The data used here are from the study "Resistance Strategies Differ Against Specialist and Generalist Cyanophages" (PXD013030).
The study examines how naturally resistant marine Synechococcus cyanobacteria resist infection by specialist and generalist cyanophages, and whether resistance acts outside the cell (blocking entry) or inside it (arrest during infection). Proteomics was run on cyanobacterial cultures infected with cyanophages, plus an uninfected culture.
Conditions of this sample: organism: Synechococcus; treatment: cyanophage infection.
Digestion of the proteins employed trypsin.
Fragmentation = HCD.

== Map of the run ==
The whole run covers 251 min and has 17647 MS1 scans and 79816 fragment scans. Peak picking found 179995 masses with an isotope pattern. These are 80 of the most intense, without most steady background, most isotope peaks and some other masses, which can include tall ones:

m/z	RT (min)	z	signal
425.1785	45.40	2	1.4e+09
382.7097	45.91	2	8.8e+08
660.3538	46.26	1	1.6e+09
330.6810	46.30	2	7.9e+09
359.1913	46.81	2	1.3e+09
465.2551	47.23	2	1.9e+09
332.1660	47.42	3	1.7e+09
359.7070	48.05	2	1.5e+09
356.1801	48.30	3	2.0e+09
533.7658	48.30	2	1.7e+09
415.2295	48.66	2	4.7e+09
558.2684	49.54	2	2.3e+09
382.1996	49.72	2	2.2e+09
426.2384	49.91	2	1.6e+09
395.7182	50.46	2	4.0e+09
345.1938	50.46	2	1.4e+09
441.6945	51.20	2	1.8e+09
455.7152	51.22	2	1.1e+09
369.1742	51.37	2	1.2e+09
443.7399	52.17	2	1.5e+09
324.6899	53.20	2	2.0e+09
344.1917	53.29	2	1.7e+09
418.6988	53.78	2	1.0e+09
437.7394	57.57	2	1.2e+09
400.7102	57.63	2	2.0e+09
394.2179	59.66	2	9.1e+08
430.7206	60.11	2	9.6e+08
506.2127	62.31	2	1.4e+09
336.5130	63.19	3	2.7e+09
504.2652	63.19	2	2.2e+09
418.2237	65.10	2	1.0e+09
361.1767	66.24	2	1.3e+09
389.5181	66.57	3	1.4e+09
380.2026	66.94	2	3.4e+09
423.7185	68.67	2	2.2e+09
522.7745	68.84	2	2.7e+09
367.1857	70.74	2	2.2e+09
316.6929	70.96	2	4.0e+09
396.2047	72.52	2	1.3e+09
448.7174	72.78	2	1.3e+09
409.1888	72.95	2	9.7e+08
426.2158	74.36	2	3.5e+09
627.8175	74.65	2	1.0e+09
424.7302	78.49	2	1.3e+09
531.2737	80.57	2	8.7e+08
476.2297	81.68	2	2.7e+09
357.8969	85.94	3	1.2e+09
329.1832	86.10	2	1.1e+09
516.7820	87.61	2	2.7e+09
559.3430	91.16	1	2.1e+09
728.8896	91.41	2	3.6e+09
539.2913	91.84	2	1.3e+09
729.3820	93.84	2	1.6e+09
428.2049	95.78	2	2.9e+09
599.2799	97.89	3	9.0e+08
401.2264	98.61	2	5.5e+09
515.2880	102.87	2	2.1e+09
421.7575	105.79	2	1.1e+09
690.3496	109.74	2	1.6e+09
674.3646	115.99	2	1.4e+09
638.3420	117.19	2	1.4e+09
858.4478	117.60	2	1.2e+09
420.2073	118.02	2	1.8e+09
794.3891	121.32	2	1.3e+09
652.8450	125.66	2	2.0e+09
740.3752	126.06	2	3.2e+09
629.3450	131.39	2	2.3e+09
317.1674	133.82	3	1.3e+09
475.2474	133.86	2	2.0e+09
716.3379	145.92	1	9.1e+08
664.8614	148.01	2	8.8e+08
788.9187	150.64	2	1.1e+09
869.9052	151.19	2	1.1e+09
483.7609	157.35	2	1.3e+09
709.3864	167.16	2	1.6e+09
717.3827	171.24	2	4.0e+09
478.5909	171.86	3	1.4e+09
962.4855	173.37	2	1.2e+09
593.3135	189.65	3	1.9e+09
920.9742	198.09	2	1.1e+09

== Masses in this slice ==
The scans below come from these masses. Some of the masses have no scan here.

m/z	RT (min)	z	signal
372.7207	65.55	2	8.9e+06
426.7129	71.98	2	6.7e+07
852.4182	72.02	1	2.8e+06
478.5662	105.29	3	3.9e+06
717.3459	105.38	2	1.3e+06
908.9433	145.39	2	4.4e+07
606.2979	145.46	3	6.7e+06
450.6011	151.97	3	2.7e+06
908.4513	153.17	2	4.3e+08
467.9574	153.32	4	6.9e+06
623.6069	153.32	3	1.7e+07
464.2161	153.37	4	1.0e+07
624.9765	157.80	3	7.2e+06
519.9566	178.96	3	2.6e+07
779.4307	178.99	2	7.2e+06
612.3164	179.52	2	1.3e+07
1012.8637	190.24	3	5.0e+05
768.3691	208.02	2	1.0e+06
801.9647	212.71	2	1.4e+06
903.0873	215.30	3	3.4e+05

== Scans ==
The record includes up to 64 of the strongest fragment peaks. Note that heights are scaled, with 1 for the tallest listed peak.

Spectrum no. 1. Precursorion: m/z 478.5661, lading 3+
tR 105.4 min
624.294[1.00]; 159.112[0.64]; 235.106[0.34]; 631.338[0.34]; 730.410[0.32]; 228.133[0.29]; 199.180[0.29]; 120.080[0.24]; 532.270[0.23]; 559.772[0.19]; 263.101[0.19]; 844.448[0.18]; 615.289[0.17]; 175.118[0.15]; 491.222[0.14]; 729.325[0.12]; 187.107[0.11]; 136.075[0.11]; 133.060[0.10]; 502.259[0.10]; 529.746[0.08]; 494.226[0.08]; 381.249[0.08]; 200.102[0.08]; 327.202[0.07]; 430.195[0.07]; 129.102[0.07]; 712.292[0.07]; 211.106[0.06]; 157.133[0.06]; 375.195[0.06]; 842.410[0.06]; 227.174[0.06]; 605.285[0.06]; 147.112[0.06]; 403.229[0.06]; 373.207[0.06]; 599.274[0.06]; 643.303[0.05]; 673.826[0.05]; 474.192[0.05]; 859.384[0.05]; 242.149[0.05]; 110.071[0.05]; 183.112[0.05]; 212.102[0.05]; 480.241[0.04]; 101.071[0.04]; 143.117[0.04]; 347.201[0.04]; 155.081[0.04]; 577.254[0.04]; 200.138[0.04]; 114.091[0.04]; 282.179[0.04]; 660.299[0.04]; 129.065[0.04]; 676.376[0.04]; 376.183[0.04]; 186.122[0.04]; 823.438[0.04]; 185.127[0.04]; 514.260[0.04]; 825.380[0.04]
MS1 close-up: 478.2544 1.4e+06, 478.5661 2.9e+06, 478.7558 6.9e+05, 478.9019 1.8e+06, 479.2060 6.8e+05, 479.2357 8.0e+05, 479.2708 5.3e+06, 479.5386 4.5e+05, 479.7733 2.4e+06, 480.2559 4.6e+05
Best candidate: SVEDRLETEAER (prob. 99%)
Peak annotations: y1 (175.118) | y3 (375.195) | y5 (605.285) | y8++ (502.259) | y9++ (559.772) | y10++ (624.294) | y11++ (673.826) | b2 (187.107) | y10-H2O++ (615.289) | a2 (159.112) | int EDRL (514.260)
Probably mixed in: INVVEVER, 2+, precursor 479.27. Ions: b2 (228.133) | b3 (327.202) | y3 (403.229) | y4 (532.270) | y5 (631.338) | y6 (730.410) | y7 (844.448)

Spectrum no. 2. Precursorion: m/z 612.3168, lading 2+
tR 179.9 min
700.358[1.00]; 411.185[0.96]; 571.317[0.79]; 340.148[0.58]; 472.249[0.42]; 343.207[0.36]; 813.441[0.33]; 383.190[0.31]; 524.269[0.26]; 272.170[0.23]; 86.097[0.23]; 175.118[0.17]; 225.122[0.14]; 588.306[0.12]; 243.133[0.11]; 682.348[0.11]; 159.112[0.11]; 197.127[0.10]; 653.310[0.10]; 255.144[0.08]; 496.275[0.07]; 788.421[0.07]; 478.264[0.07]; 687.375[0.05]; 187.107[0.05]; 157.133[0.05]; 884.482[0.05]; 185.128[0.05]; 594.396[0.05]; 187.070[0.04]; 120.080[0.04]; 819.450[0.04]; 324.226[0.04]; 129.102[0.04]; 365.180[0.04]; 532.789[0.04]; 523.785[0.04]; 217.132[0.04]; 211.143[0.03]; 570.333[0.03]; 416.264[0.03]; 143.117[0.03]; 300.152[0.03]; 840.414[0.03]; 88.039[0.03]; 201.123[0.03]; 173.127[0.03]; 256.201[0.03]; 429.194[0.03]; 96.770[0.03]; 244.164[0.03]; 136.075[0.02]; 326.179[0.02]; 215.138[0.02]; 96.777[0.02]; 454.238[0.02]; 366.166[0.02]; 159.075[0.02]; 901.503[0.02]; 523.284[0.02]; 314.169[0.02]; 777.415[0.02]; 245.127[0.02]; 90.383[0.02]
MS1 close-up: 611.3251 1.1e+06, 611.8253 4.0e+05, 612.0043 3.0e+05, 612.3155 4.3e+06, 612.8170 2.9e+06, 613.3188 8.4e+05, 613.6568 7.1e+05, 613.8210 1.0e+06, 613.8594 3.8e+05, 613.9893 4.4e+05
Best candidate: no reliable match

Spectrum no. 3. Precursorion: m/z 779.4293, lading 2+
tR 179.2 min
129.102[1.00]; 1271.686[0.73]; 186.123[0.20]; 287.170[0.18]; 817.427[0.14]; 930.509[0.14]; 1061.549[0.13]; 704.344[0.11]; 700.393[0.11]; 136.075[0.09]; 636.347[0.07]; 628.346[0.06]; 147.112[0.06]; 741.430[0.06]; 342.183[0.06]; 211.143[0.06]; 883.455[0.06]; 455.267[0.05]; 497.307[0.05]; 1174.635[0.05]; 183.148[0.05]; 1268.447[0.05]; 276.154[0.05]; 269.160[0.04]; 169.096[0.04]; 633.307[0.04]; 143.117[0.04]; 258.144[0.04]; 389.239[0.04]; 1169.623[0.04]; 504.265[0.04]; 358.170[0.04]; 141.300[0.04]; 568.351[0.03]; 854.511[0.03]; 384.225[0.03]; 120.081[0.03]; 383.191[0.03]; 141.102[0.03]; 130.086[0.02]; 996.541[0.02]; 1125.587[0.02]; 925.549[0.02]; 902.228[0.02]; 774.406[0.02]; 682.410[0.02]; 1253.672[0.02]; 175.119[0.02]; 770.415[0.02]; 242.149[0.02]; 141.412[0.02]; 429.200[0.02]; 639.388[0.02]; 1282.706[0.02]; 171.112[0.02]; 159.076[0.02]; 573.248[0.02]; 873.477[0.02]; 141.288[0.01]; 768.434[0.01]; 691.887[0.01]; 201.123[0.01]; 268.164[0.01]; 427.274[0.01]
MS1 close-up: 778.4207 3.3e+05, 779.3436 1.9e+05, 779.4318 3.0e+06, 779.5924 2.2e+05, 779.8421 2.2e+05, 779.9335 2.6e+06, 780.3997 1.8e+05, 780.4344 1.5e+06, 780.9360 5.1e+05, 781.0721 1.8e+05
Best candidate: TGKPLMIIAEDIEK (prob. 99%)
Peak annotations: y1 (147.112) | y2 (276.154) | y3 (389.239) | y4 (504.265) | y5 (633.307) | y6 (704.344) | y7 (817.427) | y8 (930.509) | y9 (1061.549) | y10 (1174.635) | y11 (1271.686) | y11++ (636.347) | y12++ (700.393) | b2 (159.076) | b3 (287.170) | b4 (384.225) | b5 (497.307) | b6 (628.346) | b7 (741.430) | b8 (854.511) | b9 (925.549) | b11 (1169.623) | b12 (1282.706) | y1-H2O (129.102) | y1-NH3 (130.086) | y2-H2O (258.144) | y11-H2O (1253.672) | y12-NH3++ (691.887) | b3-H2O (269.160) | int PL-CO (183.148) | int GK (186.123) | int PL (211.143) | int PLM (342.183) | int PLMI (455.267) | int PLMII (568.351) | int PLMIIA (639.388)

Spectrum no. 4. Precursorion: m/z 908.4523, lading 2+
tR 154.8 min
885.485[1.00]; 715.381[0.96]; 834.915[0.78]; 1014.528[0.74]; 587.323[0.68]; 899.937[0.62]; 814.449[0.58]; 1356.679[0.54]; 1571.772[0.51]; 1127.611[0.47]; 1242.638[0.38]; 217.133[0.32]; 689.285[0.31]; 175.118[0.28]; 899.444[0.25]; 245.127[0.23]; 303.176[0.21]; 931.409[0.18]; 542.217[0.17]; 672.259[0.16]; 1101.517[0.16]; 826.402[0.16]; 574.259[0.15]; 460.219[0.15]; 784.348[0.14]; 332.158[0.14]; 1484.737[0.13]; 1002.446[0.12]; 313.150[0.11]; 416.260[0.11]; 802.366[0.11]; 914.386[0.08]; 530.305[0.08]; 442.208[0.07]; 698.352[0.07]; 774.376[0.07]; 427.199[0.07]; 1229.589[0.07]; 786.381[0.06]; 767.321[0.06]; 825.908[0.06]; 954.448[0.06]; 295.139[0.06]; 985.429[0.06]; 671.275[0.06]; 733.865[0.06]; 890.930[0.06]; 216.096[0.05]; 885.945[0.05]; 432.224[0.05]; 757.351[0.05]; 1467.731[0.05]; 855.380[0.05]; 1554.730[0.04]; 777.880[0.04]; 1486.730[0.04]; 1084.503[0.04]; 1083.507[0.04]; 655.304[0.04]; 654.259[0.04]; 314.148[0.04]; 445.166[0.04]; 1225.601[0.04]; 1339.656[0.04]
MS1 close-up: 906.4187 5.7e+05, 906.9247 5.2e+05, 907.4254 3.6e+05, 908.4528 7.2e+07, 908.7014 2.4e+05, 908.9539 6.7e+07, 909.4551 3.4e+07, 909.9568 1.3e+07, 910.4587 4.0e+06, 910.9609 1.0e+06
Best candidate: FPSQNDLEAVQGNIQR (prob. 99%)
Peak annotations: y1 (175.118) | y2 (303.176) | y3 (416.260) | y4 (530.305) | y5 (587.323) | y6 (715.381) | y7 (814.449) | y8 (885.485) | y9 (1014.528) | y10 (1127.611) | y11 (1242.638) | y12 (1356.679) | y13 (1484.737) | y14 (1571.772) | y14++ (786.381) | y15++ (834.915) | b2 (245.127) | b3 (332.158) | b4 (460.219) | b5 (574.259) | b6 (689.285) | b7 (802.366) | b8 (931.409) | b9 (1002.446) | b10 (1101.517) | y6-NH3 (698.352) | y11-NH3 (1225.601) | y12-NH3 (1339.656) | y13-H2O++ (733.865) | y14-NH3 (1554.730) | y14-NH3++ (777.880) | y15-H2O++ (825.908) | y15-NH3++ (826.402) | b3-H2O (314.148) | b4-H2O (442.208) | b6-H2O (671.275) | b6-NH3 (672.259) | b8-NH3 (914.386) | b9-NH3 (985.429) | b10-H2O (1083.507) | a2 (217.133) | a4 (432.224) | a7 (774.376) | p-H2O++ (899.444) | p-NH3++ (899.937) | int SQ (216.096) | int PSQ-H2O (295.139) | int PSQ (313.150) | int SQND (445.166) | int PSQND (542.217) | int PSQNDL (655.304) | b10-H2O isotope (1084.503)

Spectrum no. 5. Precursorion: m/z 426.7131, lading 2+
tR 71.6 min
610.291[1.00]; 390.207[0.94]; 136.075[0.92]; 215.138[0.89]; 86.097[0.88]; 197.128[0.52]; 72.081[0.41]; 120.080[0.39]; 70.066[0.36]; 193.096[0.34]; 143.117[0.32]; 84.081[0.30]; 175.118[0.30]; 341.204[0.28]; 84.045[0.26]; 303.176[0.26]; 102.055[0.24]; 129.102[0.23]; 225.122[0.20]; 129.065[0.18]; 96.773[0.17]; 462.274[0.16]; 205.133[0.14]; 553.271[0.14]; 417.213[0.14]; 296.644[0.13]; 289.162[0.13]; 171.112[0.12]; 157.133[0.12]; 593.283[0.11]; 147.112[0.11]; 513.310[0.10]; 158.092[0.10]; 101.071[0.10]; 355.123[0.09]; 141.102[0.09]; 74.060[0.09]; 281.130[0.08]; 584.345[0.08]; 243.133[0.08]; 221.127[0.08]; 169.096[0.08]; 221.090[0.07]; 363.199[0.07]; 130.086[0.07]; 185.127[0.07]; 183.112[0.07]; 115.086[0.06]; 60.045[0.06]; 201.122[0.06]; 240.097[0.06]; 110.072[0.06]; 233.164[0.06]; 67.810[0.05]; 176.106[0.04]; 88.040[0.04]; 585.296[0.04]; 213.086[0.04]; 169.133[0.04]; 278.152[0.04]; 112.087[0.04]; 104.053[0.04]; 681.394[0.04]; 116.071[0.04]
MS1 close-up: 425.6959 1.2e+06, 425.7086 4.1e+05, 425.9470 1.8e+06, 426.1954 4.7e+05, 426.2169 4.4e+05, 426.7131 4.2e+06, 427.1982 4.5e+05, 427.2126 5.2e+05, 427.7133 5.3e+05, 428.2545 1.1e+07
Best candidate: EIGYSGAR (prob. 99%)
Peak annotations: y1 (175.118) | y3 (303.176) | y4 (390.207) | y5 (553.271) | y6 (610.291) | b2 (243.133) | y1-NH3 (158.092) | y6-H2O++ (296.644) | b2-H2O (225.122) | a1 (102.055) | a2 (215.138) | int GA-CO (101.071) | int GA (129.065) | int IG-CO (143.117) | int IG (171.112) | int GY-CO (193.096) | int GY (221.090) | immonium S (60.045) | immonium E-H2O (84.045) | immonium L/I (86.097) | immonium R-NH3 (112.087) | immonium Y (136.075)

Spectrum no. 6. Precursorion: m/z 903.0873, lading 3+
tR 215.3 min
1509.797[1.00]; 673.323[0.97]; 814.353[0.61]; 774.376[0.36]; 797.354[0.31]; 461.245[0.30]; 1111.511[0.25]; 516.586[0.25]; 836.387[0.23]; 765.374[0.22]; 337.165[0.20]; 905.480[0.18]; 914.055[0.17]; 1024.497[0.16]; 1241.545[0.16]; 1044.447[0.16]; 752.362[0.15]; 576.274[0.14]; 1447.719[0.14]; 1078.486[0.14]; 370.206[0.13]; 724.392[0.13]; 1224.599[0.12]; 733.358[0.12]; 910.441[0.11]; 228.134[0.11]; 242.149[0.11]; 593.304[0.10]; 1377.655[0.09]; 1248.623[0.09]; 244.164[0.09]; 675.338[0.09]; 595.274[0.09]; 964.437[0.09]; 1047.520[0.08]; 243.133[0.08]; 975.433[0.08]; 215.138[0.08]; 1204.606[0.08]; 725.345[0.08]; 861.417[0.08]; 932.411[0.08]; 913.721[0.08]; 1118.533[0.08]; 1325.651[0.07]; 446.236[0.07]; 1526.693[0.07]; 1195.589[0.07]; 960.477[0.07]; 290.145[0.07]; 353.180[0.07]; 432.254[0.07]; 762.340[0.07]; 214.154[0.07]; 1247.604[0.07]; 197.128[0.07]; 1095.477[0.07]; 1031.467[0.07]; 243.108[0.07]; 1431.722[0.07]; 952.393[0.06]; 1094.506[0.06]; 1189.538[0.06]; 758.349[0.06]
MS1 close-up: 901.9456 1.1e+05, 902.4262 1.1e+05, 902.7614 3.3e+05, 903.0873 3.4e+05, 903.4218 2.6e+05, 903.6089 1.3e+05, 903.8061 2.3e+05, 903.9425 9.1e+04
Best candidate: QLQPEEYSTGTFTLSNLGM(+15.99)FGVDR selected as M+1 (prob. 90%)
Peak annotations: y2 (290.145) | y4 (446.236) | y5 (593.304) | y7 (797.354) | y8 (910.441) | y9 (1024.497) | y10 (1111.511) | y11 (1224.599) | y12 (1325.651) | b2 (242.149) | b3 (370.206) | b6 (725.345) | b8 (975.433) | y5-NH3 (576.274) | y7-CH4SO (733.358) | y10-CH4SO (1047.520) | y10-NH3 (1094.506) | b3-NH3 (353.180) | a2 (214.154)

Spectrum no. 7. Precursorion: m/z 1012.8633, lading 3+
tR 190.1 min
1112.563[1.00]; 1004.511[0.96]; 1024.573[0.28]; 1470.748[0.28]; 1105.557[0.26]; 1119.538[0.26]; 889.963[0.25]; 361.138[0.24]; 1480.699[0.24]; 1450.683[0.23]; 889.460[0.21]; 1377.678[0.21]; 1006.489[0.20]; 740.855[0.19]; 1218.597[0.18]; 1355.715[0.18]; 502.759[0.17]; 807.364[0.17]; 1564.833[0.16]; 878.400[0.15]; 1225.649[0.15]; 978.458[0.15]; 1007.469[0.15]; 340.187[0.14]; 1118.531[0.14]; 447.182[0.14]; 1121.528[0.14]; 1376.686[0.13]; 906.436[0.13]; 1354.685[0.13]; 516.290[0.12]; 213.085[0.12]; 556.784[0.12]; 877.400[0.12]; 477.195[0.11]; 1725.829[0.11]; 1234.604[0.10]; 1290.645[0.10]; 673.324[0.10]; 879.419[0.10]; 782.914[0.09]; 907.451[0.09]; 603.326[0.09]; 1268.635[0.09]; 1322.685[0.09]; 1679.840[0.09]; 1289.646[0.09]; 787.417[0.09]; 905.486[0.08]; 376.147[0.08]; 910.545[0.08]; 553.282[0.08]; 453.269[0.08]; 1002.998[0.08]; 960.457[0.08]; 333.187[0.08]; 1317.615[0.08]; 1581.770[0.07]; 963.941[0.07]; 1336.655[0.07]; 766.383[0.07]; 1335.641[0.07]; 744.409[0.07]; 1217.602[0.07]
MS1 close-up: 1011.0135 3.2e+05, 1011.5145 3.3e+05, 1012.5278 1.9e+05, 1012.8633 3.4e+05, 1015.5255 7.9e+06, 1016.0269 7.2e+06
Best candidate: KGAAVVLEAANPAYDPIELPAEQVEVQGR selected as M+2 (prob. 90%)
Peak annotations: y10 (1112.563) | y10++ (556.784) | y11 (1225.649) | y12 (1354.685) | y14 (1564.833) | y14++ (782.914) | y15 (1679.840) | b11 (1024.573) | b14 (1355.715) | b15 (1470.748) | int PIE (340.187) | int YDP (376.147) | int PAYD (447.182) | int PIEL (453.269)

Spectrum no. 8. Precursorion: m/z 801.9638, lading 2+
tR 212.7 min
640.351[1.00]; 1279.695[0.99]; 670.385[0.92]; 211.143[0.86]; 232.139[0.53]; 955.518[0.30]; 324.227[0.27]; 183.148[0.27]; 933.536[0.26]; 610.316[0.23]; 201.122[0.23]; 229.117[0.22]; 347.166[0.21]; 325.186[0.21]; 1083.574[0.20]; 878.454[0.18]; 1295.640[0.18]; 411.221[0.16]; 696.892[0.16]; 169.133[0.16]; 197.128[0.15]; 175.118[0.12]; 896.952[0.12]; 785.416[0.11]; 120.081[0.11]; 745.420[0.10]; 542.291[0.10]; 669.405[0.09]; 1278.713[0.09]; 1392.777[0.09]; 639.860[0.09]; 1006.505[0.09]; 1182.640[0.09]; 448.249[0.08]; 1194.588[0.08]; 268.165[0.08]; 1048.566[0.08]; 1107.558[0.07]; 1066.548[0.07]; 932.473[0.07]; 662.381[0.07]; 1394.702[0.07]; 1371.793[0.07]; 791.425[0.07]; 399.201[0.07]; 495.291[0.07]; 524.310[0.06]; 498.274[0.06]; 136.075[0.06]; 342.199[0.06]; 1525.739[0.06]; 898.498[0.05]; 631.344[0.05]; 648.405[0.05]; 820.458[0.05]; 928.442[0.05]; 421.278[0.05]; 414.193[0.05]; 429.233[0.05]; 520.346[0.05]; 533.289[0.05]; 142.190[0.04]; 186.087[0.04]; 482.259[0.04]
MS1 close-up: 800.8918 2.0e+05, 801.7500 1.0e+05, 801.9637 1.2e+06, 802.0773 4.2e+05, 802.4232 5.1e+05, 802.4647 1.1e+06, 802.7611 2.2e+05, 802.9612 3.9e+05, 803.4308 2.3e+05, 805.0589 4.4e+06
Best candidate: LPIPVQGLDPLLN(+0.98)GR (prob. 99%)
Peak annotations: y1 (175.118) | y2 (232.139) | y3 (347.166) | y6 (670.385) | y7 (785.416) | y8 (898.498) | y9 (955.518) | y10 (1083.574) | y10++ (542.291) | y11 (1182.640) | y12 (1279.695) | y12++ (640.351) | y13 (1392.777) | y13++ (696.892) | y14++ (745.420) | b2 (211.143) | b3 (324.227) | b4 (421.278) | b5 (520.346) | b6 (648.405) | b9 (933.536) | b13 (1371.793) | y10-NH3 (1066.548) | y10-H2O++ (533.289) | y12-H2O++ (631.344) | a2 (183.148) | int PV-CO (169.133) | int QG (186.087) | int PV (197.128) | int LD-CO (201.122) | int LD (229.117) | int PVQ (325.186) | int LLN(+0.98) (342.199) | int QGLD (414.193) | int PVQGL (495.291) | int PVQGLD (610.316)

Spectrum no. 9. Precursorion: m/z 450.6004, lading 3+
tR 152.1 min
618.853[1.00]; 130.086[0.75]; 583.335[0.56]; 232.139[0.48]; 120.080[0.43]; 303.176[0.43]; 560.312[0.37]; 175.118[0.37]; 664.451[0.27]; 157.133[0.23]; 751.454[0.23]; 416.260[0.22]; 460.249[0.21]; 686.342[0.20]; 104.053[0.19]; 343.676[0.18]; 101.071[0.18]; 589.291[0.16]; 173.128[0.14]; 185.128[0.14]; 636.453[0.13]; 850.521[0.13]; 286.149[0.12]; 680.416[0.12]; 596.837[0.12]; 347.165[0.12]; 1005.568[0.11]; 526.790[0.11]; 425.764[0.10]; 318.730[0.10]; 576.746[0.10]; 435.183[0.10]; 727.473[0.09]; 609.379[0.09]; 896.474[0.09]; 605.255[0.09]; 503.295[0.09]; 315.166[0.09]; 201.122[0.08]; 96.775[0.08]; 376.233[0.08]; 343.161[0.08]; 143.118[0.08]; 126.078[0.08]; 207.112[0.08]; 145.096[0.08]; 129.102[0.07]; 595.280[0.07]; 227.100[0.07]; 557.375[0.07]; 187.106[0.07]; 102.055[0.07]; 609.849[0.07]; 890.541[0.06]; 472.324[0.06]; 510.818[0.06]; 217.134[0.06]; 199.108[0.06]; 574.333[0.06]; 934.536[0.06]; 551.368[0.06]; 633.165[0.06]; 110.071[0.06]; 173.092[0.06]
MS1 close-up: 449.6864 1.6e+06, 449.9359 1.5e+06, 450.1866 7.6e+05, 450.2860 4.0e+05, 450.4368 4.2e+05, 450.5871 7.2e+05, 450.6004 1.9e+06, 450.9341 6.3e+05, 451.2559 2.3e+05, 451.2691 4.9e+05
Best candidate: IALRPLPELDGR (prob. 99%)
Peak annotations: y1 (175.118) | y2 (232.139) | y3 (347.165) | y4 (460.249) | y5 (589.291) | y6 (686.342) | y6++ (343.676) | y8 (896.474) | y9++ (526.790) | y10++ (583.335) | y11++ (618.853) | b2 (185.128) | b5 (551.368) | b6 (664.451) | b8 (890.541) | y10-H2O++ (574.333) | y11-H2O++ (609.849) | a2 (157.133) | a6 (636.453) | int PE-CO (199.108) | int PE (227.100) | immonium E (102.055)

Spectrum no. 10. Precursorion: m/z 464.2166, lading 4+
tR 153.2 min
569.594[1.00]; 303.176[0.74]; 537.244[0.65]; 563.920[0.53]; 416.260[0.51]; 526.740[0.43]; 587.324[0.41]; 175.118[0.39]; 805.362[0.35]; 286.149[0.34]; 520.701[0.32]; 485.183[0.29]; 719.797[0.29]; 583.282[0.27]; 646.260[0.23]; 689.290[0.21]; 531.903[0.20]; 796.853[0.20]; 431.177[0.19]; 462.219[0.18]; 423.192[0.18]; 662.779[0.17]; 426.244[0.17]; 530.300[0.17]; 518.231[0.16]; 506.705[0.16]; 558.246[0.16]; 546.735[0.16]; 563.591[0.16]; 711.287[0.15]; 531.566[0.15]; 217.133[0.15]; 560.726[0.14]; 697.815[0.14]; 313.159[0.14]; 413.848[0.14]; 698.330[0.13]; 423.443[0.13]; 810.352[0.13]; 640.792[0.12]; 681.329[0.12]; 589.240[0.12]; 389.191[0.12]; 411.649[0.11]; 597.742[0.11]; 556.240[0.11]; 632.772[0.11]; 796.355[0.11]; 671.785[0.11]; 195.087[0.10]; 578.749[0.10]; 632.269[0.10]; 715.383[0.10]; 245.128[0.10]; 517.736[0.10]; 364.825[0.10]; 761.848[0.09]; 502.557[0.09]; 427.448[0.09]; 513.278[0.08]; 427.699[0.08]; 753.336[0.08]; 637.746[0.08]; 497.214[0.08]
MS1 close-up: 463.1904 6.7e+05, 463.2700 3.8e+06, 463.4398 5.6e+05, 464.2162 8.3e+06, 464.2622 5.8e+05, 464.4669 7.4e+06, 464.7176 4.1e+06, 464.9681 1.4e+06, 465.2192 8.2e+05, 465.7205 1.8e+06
Relative to scan 4, the neutral mass is about 37.95 Da heavier. The peaks in common include scan 4's b2, b6, y1, y2, y3, y4, y5 and y6. Shifted by that mass, divided by the ion's charge: that scan's y14++ to 805.362.
Best candidate: FPSQNDLEAVQGNIQR with a calcium ion in place of two protons (+37.947 Da) (unlocalised) (prob. 90%)
Peak annotations: y1 (175.118) | y2 (303.176) | y3 (416.260) | y4 (530.300) | y5 (587.324) | y6 (715.383) | y9++ (526.740) | y10++ (583.282) | y11++ (640.792) | y12++ (697.815) | y13++ (761.848) | y14++ (805.362) | y15++++ (427.448) | b2 (245.128) | b6 (689.290) | y2-NH3 (286.149) | y4-NH3 (513.278) | y9-H2O++ (517.736) | y9-NH3++ (518.231) | y13-NH3++ (753.336) | y14-H2O++ (796.355) | y14-NH3++ (796.853) | a2 (217.133) | y15++++ isotope (427.699)

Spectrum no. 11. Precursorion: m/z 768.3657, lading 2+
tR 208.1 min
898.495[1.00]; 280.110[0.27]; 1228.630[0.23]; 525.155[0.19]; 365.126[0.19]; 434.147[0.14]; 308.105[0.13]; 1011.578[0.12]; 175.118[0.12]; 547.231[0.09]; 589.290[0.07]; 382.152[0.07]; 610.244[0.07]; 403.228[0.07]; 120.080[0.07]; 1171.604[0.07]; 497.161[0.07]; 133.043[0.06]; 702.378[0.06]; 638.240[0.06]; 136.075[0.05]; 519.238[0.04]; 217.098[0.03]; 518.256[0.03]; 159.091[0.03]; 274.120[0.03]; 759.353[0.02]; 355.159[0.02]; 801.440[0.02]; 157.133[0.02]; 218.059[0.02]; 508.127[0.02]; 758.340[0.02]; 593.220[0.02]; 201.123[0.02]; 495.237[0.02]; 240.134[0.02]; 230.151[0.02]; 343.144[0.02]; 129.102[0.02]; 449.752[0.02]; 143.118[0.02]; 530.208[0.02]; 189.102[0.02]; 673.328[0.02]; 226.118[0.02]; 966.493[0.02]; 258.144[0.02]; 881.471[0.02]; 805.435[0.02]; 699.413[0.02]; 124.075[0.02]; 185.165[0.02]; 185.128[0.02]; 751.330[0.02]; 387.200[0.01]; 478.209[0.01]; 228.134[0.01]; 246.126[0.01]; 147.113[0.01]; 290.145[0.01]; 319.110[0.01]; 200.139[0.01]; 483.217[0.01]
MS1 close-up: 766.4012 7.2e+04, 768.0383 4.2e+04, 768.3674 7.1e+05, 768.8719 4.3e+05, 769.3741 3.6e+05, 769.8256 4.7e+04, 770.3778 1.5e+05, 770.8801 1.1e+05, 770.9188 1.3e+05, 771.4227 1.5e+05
Best candidate: C(+57.02)FGC(+57.02)IPVIADLDR (prob. 99%)
Peak annotations: y1 (175.118) | y2 (290.145) | y3 (403.228) | y4 (518.256) | y5 (589.290) | y6 (702.378) | y7 (801.440) | y8 (898.495) | y8++ (449.752) | y9 (1011.578) | y10 (1171.604) | y11 (1228.630) | b2 (308.105) | b3 (365.126) | b4 (525.155) | b5 (638.240) | y8-NH3 (881.471) | a1 (133.043) | a2 (280.110) | a4 (497.161) | a5 (610.244) | int IA-CO (157.133) | int IA (185.128) | int GC(+57.02) (218.059) | int C(+57.02)I-CO (246.126) | int C(+57.02)I (274.120) | int FGC(+57.02)I (478.209) | immonium F (120.080)

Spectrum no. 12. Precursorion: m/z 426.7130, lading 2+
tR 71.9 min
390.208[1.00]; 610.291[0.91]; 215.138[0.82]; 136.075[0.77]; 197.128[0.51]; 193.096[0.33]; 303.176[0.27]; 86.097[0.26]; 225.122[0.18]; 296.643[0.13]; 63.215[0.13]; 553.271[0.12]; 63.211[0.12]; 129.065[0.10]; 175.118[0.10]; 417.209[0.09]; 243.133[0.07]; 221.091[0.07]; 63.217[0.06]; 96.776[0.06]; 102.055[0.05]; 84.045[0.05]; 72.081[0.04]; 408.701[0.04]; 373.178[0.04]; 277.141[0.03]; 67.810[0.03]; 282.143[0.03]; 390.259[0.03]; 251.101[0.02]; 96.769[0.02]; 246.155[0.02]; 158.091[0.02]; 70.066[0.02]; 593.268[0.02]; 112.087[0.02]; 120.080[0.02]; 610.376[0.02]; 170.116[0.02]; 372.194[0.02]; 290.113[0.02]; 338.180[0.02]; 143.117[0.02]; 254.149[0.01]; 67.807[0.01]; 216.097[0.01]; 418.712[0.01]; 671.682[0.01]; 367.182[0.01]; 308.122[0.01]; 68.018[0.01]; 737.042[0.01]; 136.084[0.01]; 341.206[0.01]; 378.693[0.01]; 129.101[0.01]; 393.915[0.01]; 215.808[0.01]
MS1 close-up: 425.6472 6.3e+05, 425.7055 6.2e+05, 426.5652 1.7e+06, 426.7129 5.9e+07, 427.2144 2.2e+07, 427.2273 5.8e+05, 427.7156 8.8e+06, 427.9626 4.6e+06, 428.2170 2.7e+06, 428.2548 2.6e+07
Same precursor as scan 5 and at about the same time. Shared peaks include scan 5's b2, y1, y3, y4, y5 and y6.
Best candidate: EIGYSGAR (prob. 99%)
Peak annotations: y1 (175.118) | y2 (246.155) | y3 (303.176) | y4 (390.208) | y5 (553.271) | y5++ (277.141) | y6 (610.291) | b2 (243.133) | y1-NH3 (158.091) | y4-H2O (372.194) | y4-NH3 (373.178) | y6-NH3 (593.268) | y6-H2O++ (296.643) | b2-H2O (225.122) | b3-H2O (282.143) | a1 (102.055) | a2 (215.138) | int GA (129.065) | int GY-CO (193.096) | int SGA (216.097) | int GY (221.091) | int YS (251.101) | int GYS-H2O (290.113) | int GYS (308.122) | immonium E-H2O (84.045) | immonium L/I (86.097) | immonium R-NH3 (112.087) | immonium Y (136.075)

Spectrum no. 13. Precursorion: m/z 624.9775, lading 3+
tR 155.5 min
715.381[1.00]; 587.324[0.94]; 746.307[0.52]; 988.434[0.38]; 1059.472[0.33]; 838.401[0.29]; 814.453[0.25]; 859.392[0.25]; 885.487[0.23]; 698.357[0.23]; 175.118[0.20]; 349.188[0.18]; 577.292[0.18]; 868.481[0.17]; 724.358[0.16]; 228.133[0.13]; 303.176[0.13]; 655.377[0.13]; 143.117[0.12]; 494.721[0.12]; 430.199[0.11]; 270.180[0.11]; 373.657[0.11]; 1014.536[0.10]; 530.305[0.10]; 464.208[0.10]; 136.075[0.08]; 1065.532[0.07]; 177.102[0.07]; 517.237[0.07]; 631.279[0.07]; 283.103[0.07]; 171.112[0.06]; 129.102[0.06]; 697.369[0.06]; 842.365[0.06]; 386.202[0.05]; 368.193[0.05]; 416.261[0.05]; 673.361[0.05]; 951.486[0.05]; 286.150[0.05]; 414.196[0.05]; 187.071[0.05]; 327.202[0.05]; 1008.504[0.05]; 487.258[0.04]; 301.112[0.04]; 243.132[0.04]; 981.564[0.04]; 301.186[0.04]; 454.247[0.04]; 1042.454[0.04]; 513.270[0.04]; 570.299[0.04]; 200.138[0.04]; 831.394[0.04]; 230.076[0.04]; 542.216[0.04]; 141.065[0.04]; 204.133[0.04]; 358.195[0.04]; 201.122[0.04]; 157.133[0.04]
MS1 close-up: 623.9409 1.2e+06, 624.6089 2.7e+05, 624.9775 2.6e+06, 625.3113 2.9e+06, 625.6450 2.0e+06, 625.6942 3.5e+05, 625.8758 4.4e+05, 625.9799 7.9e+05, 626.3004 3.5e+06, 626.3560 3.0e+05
Relative to scan 4, the neutral mass is about 57.02 Da heavier. Shared peaks include that scan's y2, y3, y4, y5, y6, y7, y8 and y9. Moved by the same mass: scan 4's b4 to 517.237, b5 to 631.279, b6 to 746.307, b7 to 859.392, b8 to 988.434.
Best candidate: (+57.02)-FPSQNDLEAVQGNIQR (prob. 65%)
Peak annotations: y1 (175.118) | y2 (303.176) | y3 (416.261) | y4 (530.305) | y5 (587.324) | y6 (715.381) | y6++ (358.195) | y7 (814.453) | y8 (885.487) | y9 (1014.536) | b4 (517.237) | b5 (631.279) | b6 (746.307) | b7 (859.392) | b8 (988.434) | b9 (1059.472) | y2-NH3 (286.150) | y4-NH3 (513.270) | y5-NH3 (570.299) | y6-NH3 (698.357) | b7-NH3 (842.365) | b9-NH3 (1042.454) | a1 (177.102) | a7 (831.394) | int AV-CO (143.117) | int AV (171.112) | int VQ-CO (200.138) | int VQ (228.133) | int ND (230.076) | int LE (243.132) | int PSQND (542.216)

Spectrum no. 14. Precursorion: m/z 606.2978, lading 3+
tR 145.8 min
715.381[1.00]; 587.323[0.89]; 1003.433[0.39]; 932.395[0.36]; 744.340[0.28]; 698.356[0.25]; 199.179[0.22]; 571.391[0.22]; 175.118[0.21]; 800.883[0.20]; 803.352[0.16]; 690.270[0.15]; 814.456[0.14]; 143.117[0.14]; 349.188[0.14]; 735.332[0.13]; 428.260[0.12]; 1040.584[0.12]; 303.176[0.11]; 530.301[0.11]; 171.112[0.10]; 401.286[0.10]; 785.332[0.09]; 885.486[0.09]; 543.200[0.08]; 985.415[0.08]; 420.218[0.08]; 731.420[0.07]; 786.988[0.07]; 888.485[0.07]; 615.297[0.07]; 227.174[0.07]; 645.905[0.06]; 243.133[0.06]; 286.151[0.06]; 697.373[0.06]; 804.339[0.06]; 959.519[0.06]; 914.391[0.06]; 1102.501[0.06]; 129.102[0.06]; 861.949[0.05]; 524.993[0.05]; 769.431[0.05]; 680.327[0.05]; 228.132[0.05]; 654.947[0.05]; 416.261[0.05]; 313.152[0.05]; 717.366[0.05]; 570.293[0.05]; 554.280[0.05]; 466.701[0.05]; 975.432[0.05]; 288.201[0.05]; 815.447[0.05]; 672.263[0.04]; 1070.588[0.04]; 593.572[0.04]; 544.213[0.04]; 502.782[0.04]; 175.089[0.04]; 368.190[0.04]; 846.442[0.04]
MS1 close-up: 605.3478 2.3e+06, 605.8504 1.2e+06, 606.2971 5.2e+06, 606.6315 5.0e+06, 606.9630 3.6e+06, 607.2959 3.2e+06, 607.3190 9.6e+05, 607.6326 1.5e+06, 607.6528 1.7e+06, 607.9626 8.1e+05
Relative to scan 4, the neutral mass is about 0.98 Da heavier. The peaks in common include scan 4's y1, y2, y3, y4, y5, y6, y7 and y8. Moved by the same mass: scan 4's b6 to 690.270, b7 to 803.352, b8 to 932.395, b9 to 1003.433, b10 to 1102.501.
Best candidate: FPSQN(+0.98)DLEAVQGNIQR (prob. 80%); or FPSQ(+0.98)NDLEAVQGNIQR (prob. 10%)
The site of the modification is ambiguous.
Peak annotations (best match): y1 (175.118) | y2 (303.176) | y3 (416.261) | y4 (530.301) | y5 (587.323) | y6 (715.381) | y7 (814.456) | y8 (885.486) | b6 (690.270) | b7 (803.352) | b8 (932.395) | b9 (1003.433) | b10 (1102.501) | y2-NH3 (286.151) | y5-NH3 (570.293) | y6-NH3 (698.356) | b6-H2O (672.263) | b8-H2O (914.391) | b9-H2O (985.415) | a9 (975.432) | int AV-CO (143.117) | int AV (171.112) | int VQ (228.132) | int LE (243.133) | int PSQ (313.152) | int PSQN(+0.98)D (543.200)

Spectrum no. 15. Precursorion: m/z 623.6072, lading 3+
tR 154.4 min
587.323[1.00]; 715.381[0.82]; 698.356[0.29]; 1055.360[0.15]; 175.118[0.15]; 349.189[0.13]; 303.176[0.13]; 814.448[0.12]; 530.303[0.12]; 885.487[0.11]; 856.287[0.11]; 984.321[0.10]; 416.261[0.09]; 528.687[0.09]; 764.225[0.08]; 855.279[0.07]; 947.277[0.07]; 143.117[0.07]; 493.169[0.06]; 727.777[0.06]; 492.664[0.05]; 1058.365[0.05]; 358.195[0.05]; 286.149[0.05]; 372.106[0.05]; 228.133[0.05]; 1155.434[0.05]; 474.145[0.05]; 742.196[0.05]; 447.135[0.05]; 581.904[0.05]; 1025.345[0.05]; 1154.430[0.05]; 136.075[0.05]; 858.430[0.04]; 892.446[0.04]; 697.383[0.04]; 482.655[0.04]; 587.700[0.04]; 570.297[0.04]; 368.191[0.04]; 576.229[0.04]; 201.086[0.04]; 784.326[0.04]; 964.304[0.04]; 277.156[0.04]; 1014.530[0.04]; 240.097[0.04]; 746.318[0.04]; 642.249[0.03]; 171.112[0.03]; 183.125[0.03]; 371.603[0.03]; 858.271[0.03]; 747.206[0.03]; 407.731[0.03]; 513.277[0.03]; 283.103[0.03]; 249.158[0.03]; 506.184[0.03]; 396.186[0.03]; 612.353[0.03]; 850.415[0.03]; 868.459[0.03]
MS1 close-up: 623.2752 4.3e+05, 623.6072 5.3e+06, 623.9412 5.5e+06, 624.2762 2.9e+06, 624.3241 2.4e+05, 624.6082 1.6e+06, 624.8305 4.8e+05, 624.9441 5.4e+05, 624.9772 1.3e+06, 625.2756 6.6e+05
Against scan 4, this peptide measures about 52.91 Da heavier. Recurring here: scan 4's y2, y3, y4, y5, y6, y7, y8 and y9. Shifted by that mass: scan 4's b6 to 742.196, b7 to 855.279, b8 to 984.321, b9 to 1055.360, b10 to 1154.430.
Best candidate: FPSQNDLEAVQGNIQR and an iron(III) ion in place of three protons (+52.911 Da), position not fixed by the fragments (prob. 90%)
Peak annotations: y1 (175.118) | y2 (303.176) | y3 (416.261) | y4 (530.303) | y5 (587.323) | y6 (715.381) | y6++ (358.195) | y7 (814.448) | y7++ (407.731) | y8 (885.487) | y9 (1014.530) | b6 (742.196) | b7 (855.279) | b8 (984.321) | b9 (1055.360) | b10 (1154.430) | y2-NH3 (286.149) | y4-NH3 (513.277) | y5-NH3 (570.297) | y6-NH3 (698.356) | y8-NH3 (868.459) | int AV-CO (143.117) | int AV (171.112) | int EA (201.086) | int VQ (228.133) | b10 isotope (1155.434)

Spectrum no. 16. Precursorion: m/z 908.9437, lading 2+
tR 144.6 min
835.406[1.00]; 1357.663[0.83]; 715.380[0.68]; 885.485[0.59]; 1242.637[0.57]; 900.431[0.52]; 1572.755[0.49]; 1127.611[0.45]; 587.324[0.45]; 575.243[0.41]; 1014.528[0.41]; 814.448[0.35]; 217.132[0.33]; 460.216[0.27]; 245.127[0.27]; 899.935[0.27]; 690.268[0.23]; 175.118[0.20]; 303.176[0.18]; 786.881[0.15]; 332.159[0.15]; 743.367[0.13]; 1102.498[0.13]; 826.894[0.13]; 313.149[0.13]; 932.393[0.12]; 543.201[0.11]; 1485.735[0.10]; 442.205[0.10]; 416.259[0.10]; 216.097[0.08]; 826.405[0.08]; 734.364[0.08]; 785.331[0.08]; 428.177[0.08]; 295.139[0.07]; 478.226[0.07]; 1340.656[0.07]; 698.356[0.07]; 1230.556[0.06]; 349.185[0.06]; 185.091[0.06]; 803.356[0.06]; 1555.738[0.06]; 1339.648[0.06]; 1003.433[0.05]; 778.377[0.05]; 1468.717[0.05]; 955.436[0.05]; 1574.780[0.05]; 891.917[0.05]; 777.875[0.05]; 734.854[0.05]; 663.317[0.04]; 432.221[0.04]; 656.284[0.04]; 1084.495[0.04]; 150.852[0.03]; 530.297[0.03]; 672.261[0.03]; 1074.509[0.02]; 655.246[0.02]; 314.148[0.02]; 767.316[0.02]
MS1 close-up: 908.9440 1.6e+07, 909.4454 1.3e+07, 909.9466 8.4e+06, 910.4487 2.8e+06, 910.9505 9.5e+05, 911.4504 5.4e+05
Against scan 4, this peptide measures about 0.98 Da heavier. Recurring here: that scan's y4, y5, y6, y7, y8, y9, y10 and y11. Moved by the same mass: scan 4's b5 to 575.243, b6 to 690.268, b7 to 803.356, b8 to 932.393, b9 to 1003.433.
Best candidate: FPSQN(+0.98)DLEAVQGNIQR (prob. 99%)
Peak annotations: y1 (175.118) | y2 (303.176) | y3 (416.259) | y4 (530.297) | y5 (587.324) | y6 (715.380) | y7 (814.448) | y8 (885.485) | y9 (1014.528) | y10 (1127.611) | y11 (1242.637) | y12 (1357.663) | y13++ (743.367) | y14 (1572.755) | y14++ (786.881) | y15++ (835.406) | b2 (245.127) | b3 (332.159) | b4 (460.216) | b5 (575.243) | b6 (690.268) | b7 (803.356) | b8 (932.393) | b9 (1003.433) | b10 (1102.498) | b11 (1230.556) | y6-NH3 (698.356) | y12-H2O (1339.648) | y13-H2O++ (734.364) | y13-NH3++ (734.854) | y14-NH3 (1555.738) | y14-H2O++ (777.875) | y15-H2O++ (826.405) | y15-NH3++ (826.894) | b3-H2O (314.148) | b4-H2O (442.205) | b6-H2O (672.261) | b10-H2O (1084.495) | a2 (217.132) | a4 (432.221) | a10 (1074.509) | p-H2O++ (899.935) | p-NH3++ (900.431) | int PS (185.091) | int SQ (216.097) | int PSQ-H2O (295.139) | int PSQ (313.149) | int PSQN(+0.98) (428.177) | int PSQN(+0.98)D (543.201) | int PSQN(+0.98)DL (656.284) | y14-H2O++ isotope (778.377) | y12-H2O isotope (1340.656)

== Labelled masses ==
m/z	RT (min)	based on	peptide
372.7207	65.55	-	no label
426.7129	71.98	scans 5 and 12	EIGYSGAR
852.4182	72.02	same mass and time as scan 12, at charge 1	EIGYSGAR
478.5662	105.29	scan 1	SVEDRLETEAER
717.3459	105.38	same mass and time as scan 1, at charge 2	SVEDRLETEAER
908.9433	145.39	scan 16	FPSQN(+0.98)DLEAVQGNIQR
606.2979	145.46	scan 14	FPSQN(+0.98)DLEAVQGNIQR (site uncertain)
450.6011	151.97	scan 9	IALRPLPELDGR
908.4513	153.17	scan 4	FPSQNDLEAVQGNIQR
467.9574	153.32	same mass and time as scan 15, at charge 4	FPSQNDLEAVQGNIQR with an iron(III) ion in place of three protons (+52.911 Da); the site is not settled
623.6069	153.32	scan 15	FPSQNDLEAVQGNIQR + an iron(III) ion in place of three protons (+52.911 Da) (site open)
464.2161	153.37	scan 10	FPSQNDLEAVQGNIQR with a calcium ion in place of two protons (+37.947 Da); the site is not settled
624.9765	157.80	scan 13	(+57.02)-FPSQNDLEAVQGNIQR (uncertain)
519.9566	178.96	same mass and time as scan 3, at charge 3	TGKPLMIIAEDIEK
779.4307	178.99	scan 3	TGKPLMIIAEDIEK
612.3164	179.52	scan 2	no label
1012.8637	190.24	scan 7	KGAAVVLEAANPAYDPIELPAEQVEVQGR selected as M+2
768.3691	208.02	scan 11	C(+57.02)FGC(+57.02)IPVIADLDR
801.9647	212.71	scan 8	LPIPVQGLDPLLN(+0.98)GR
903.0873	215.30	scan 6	QLQPEEYSTGTFTLSNLGM(+15.99)FGVDR selected as M+1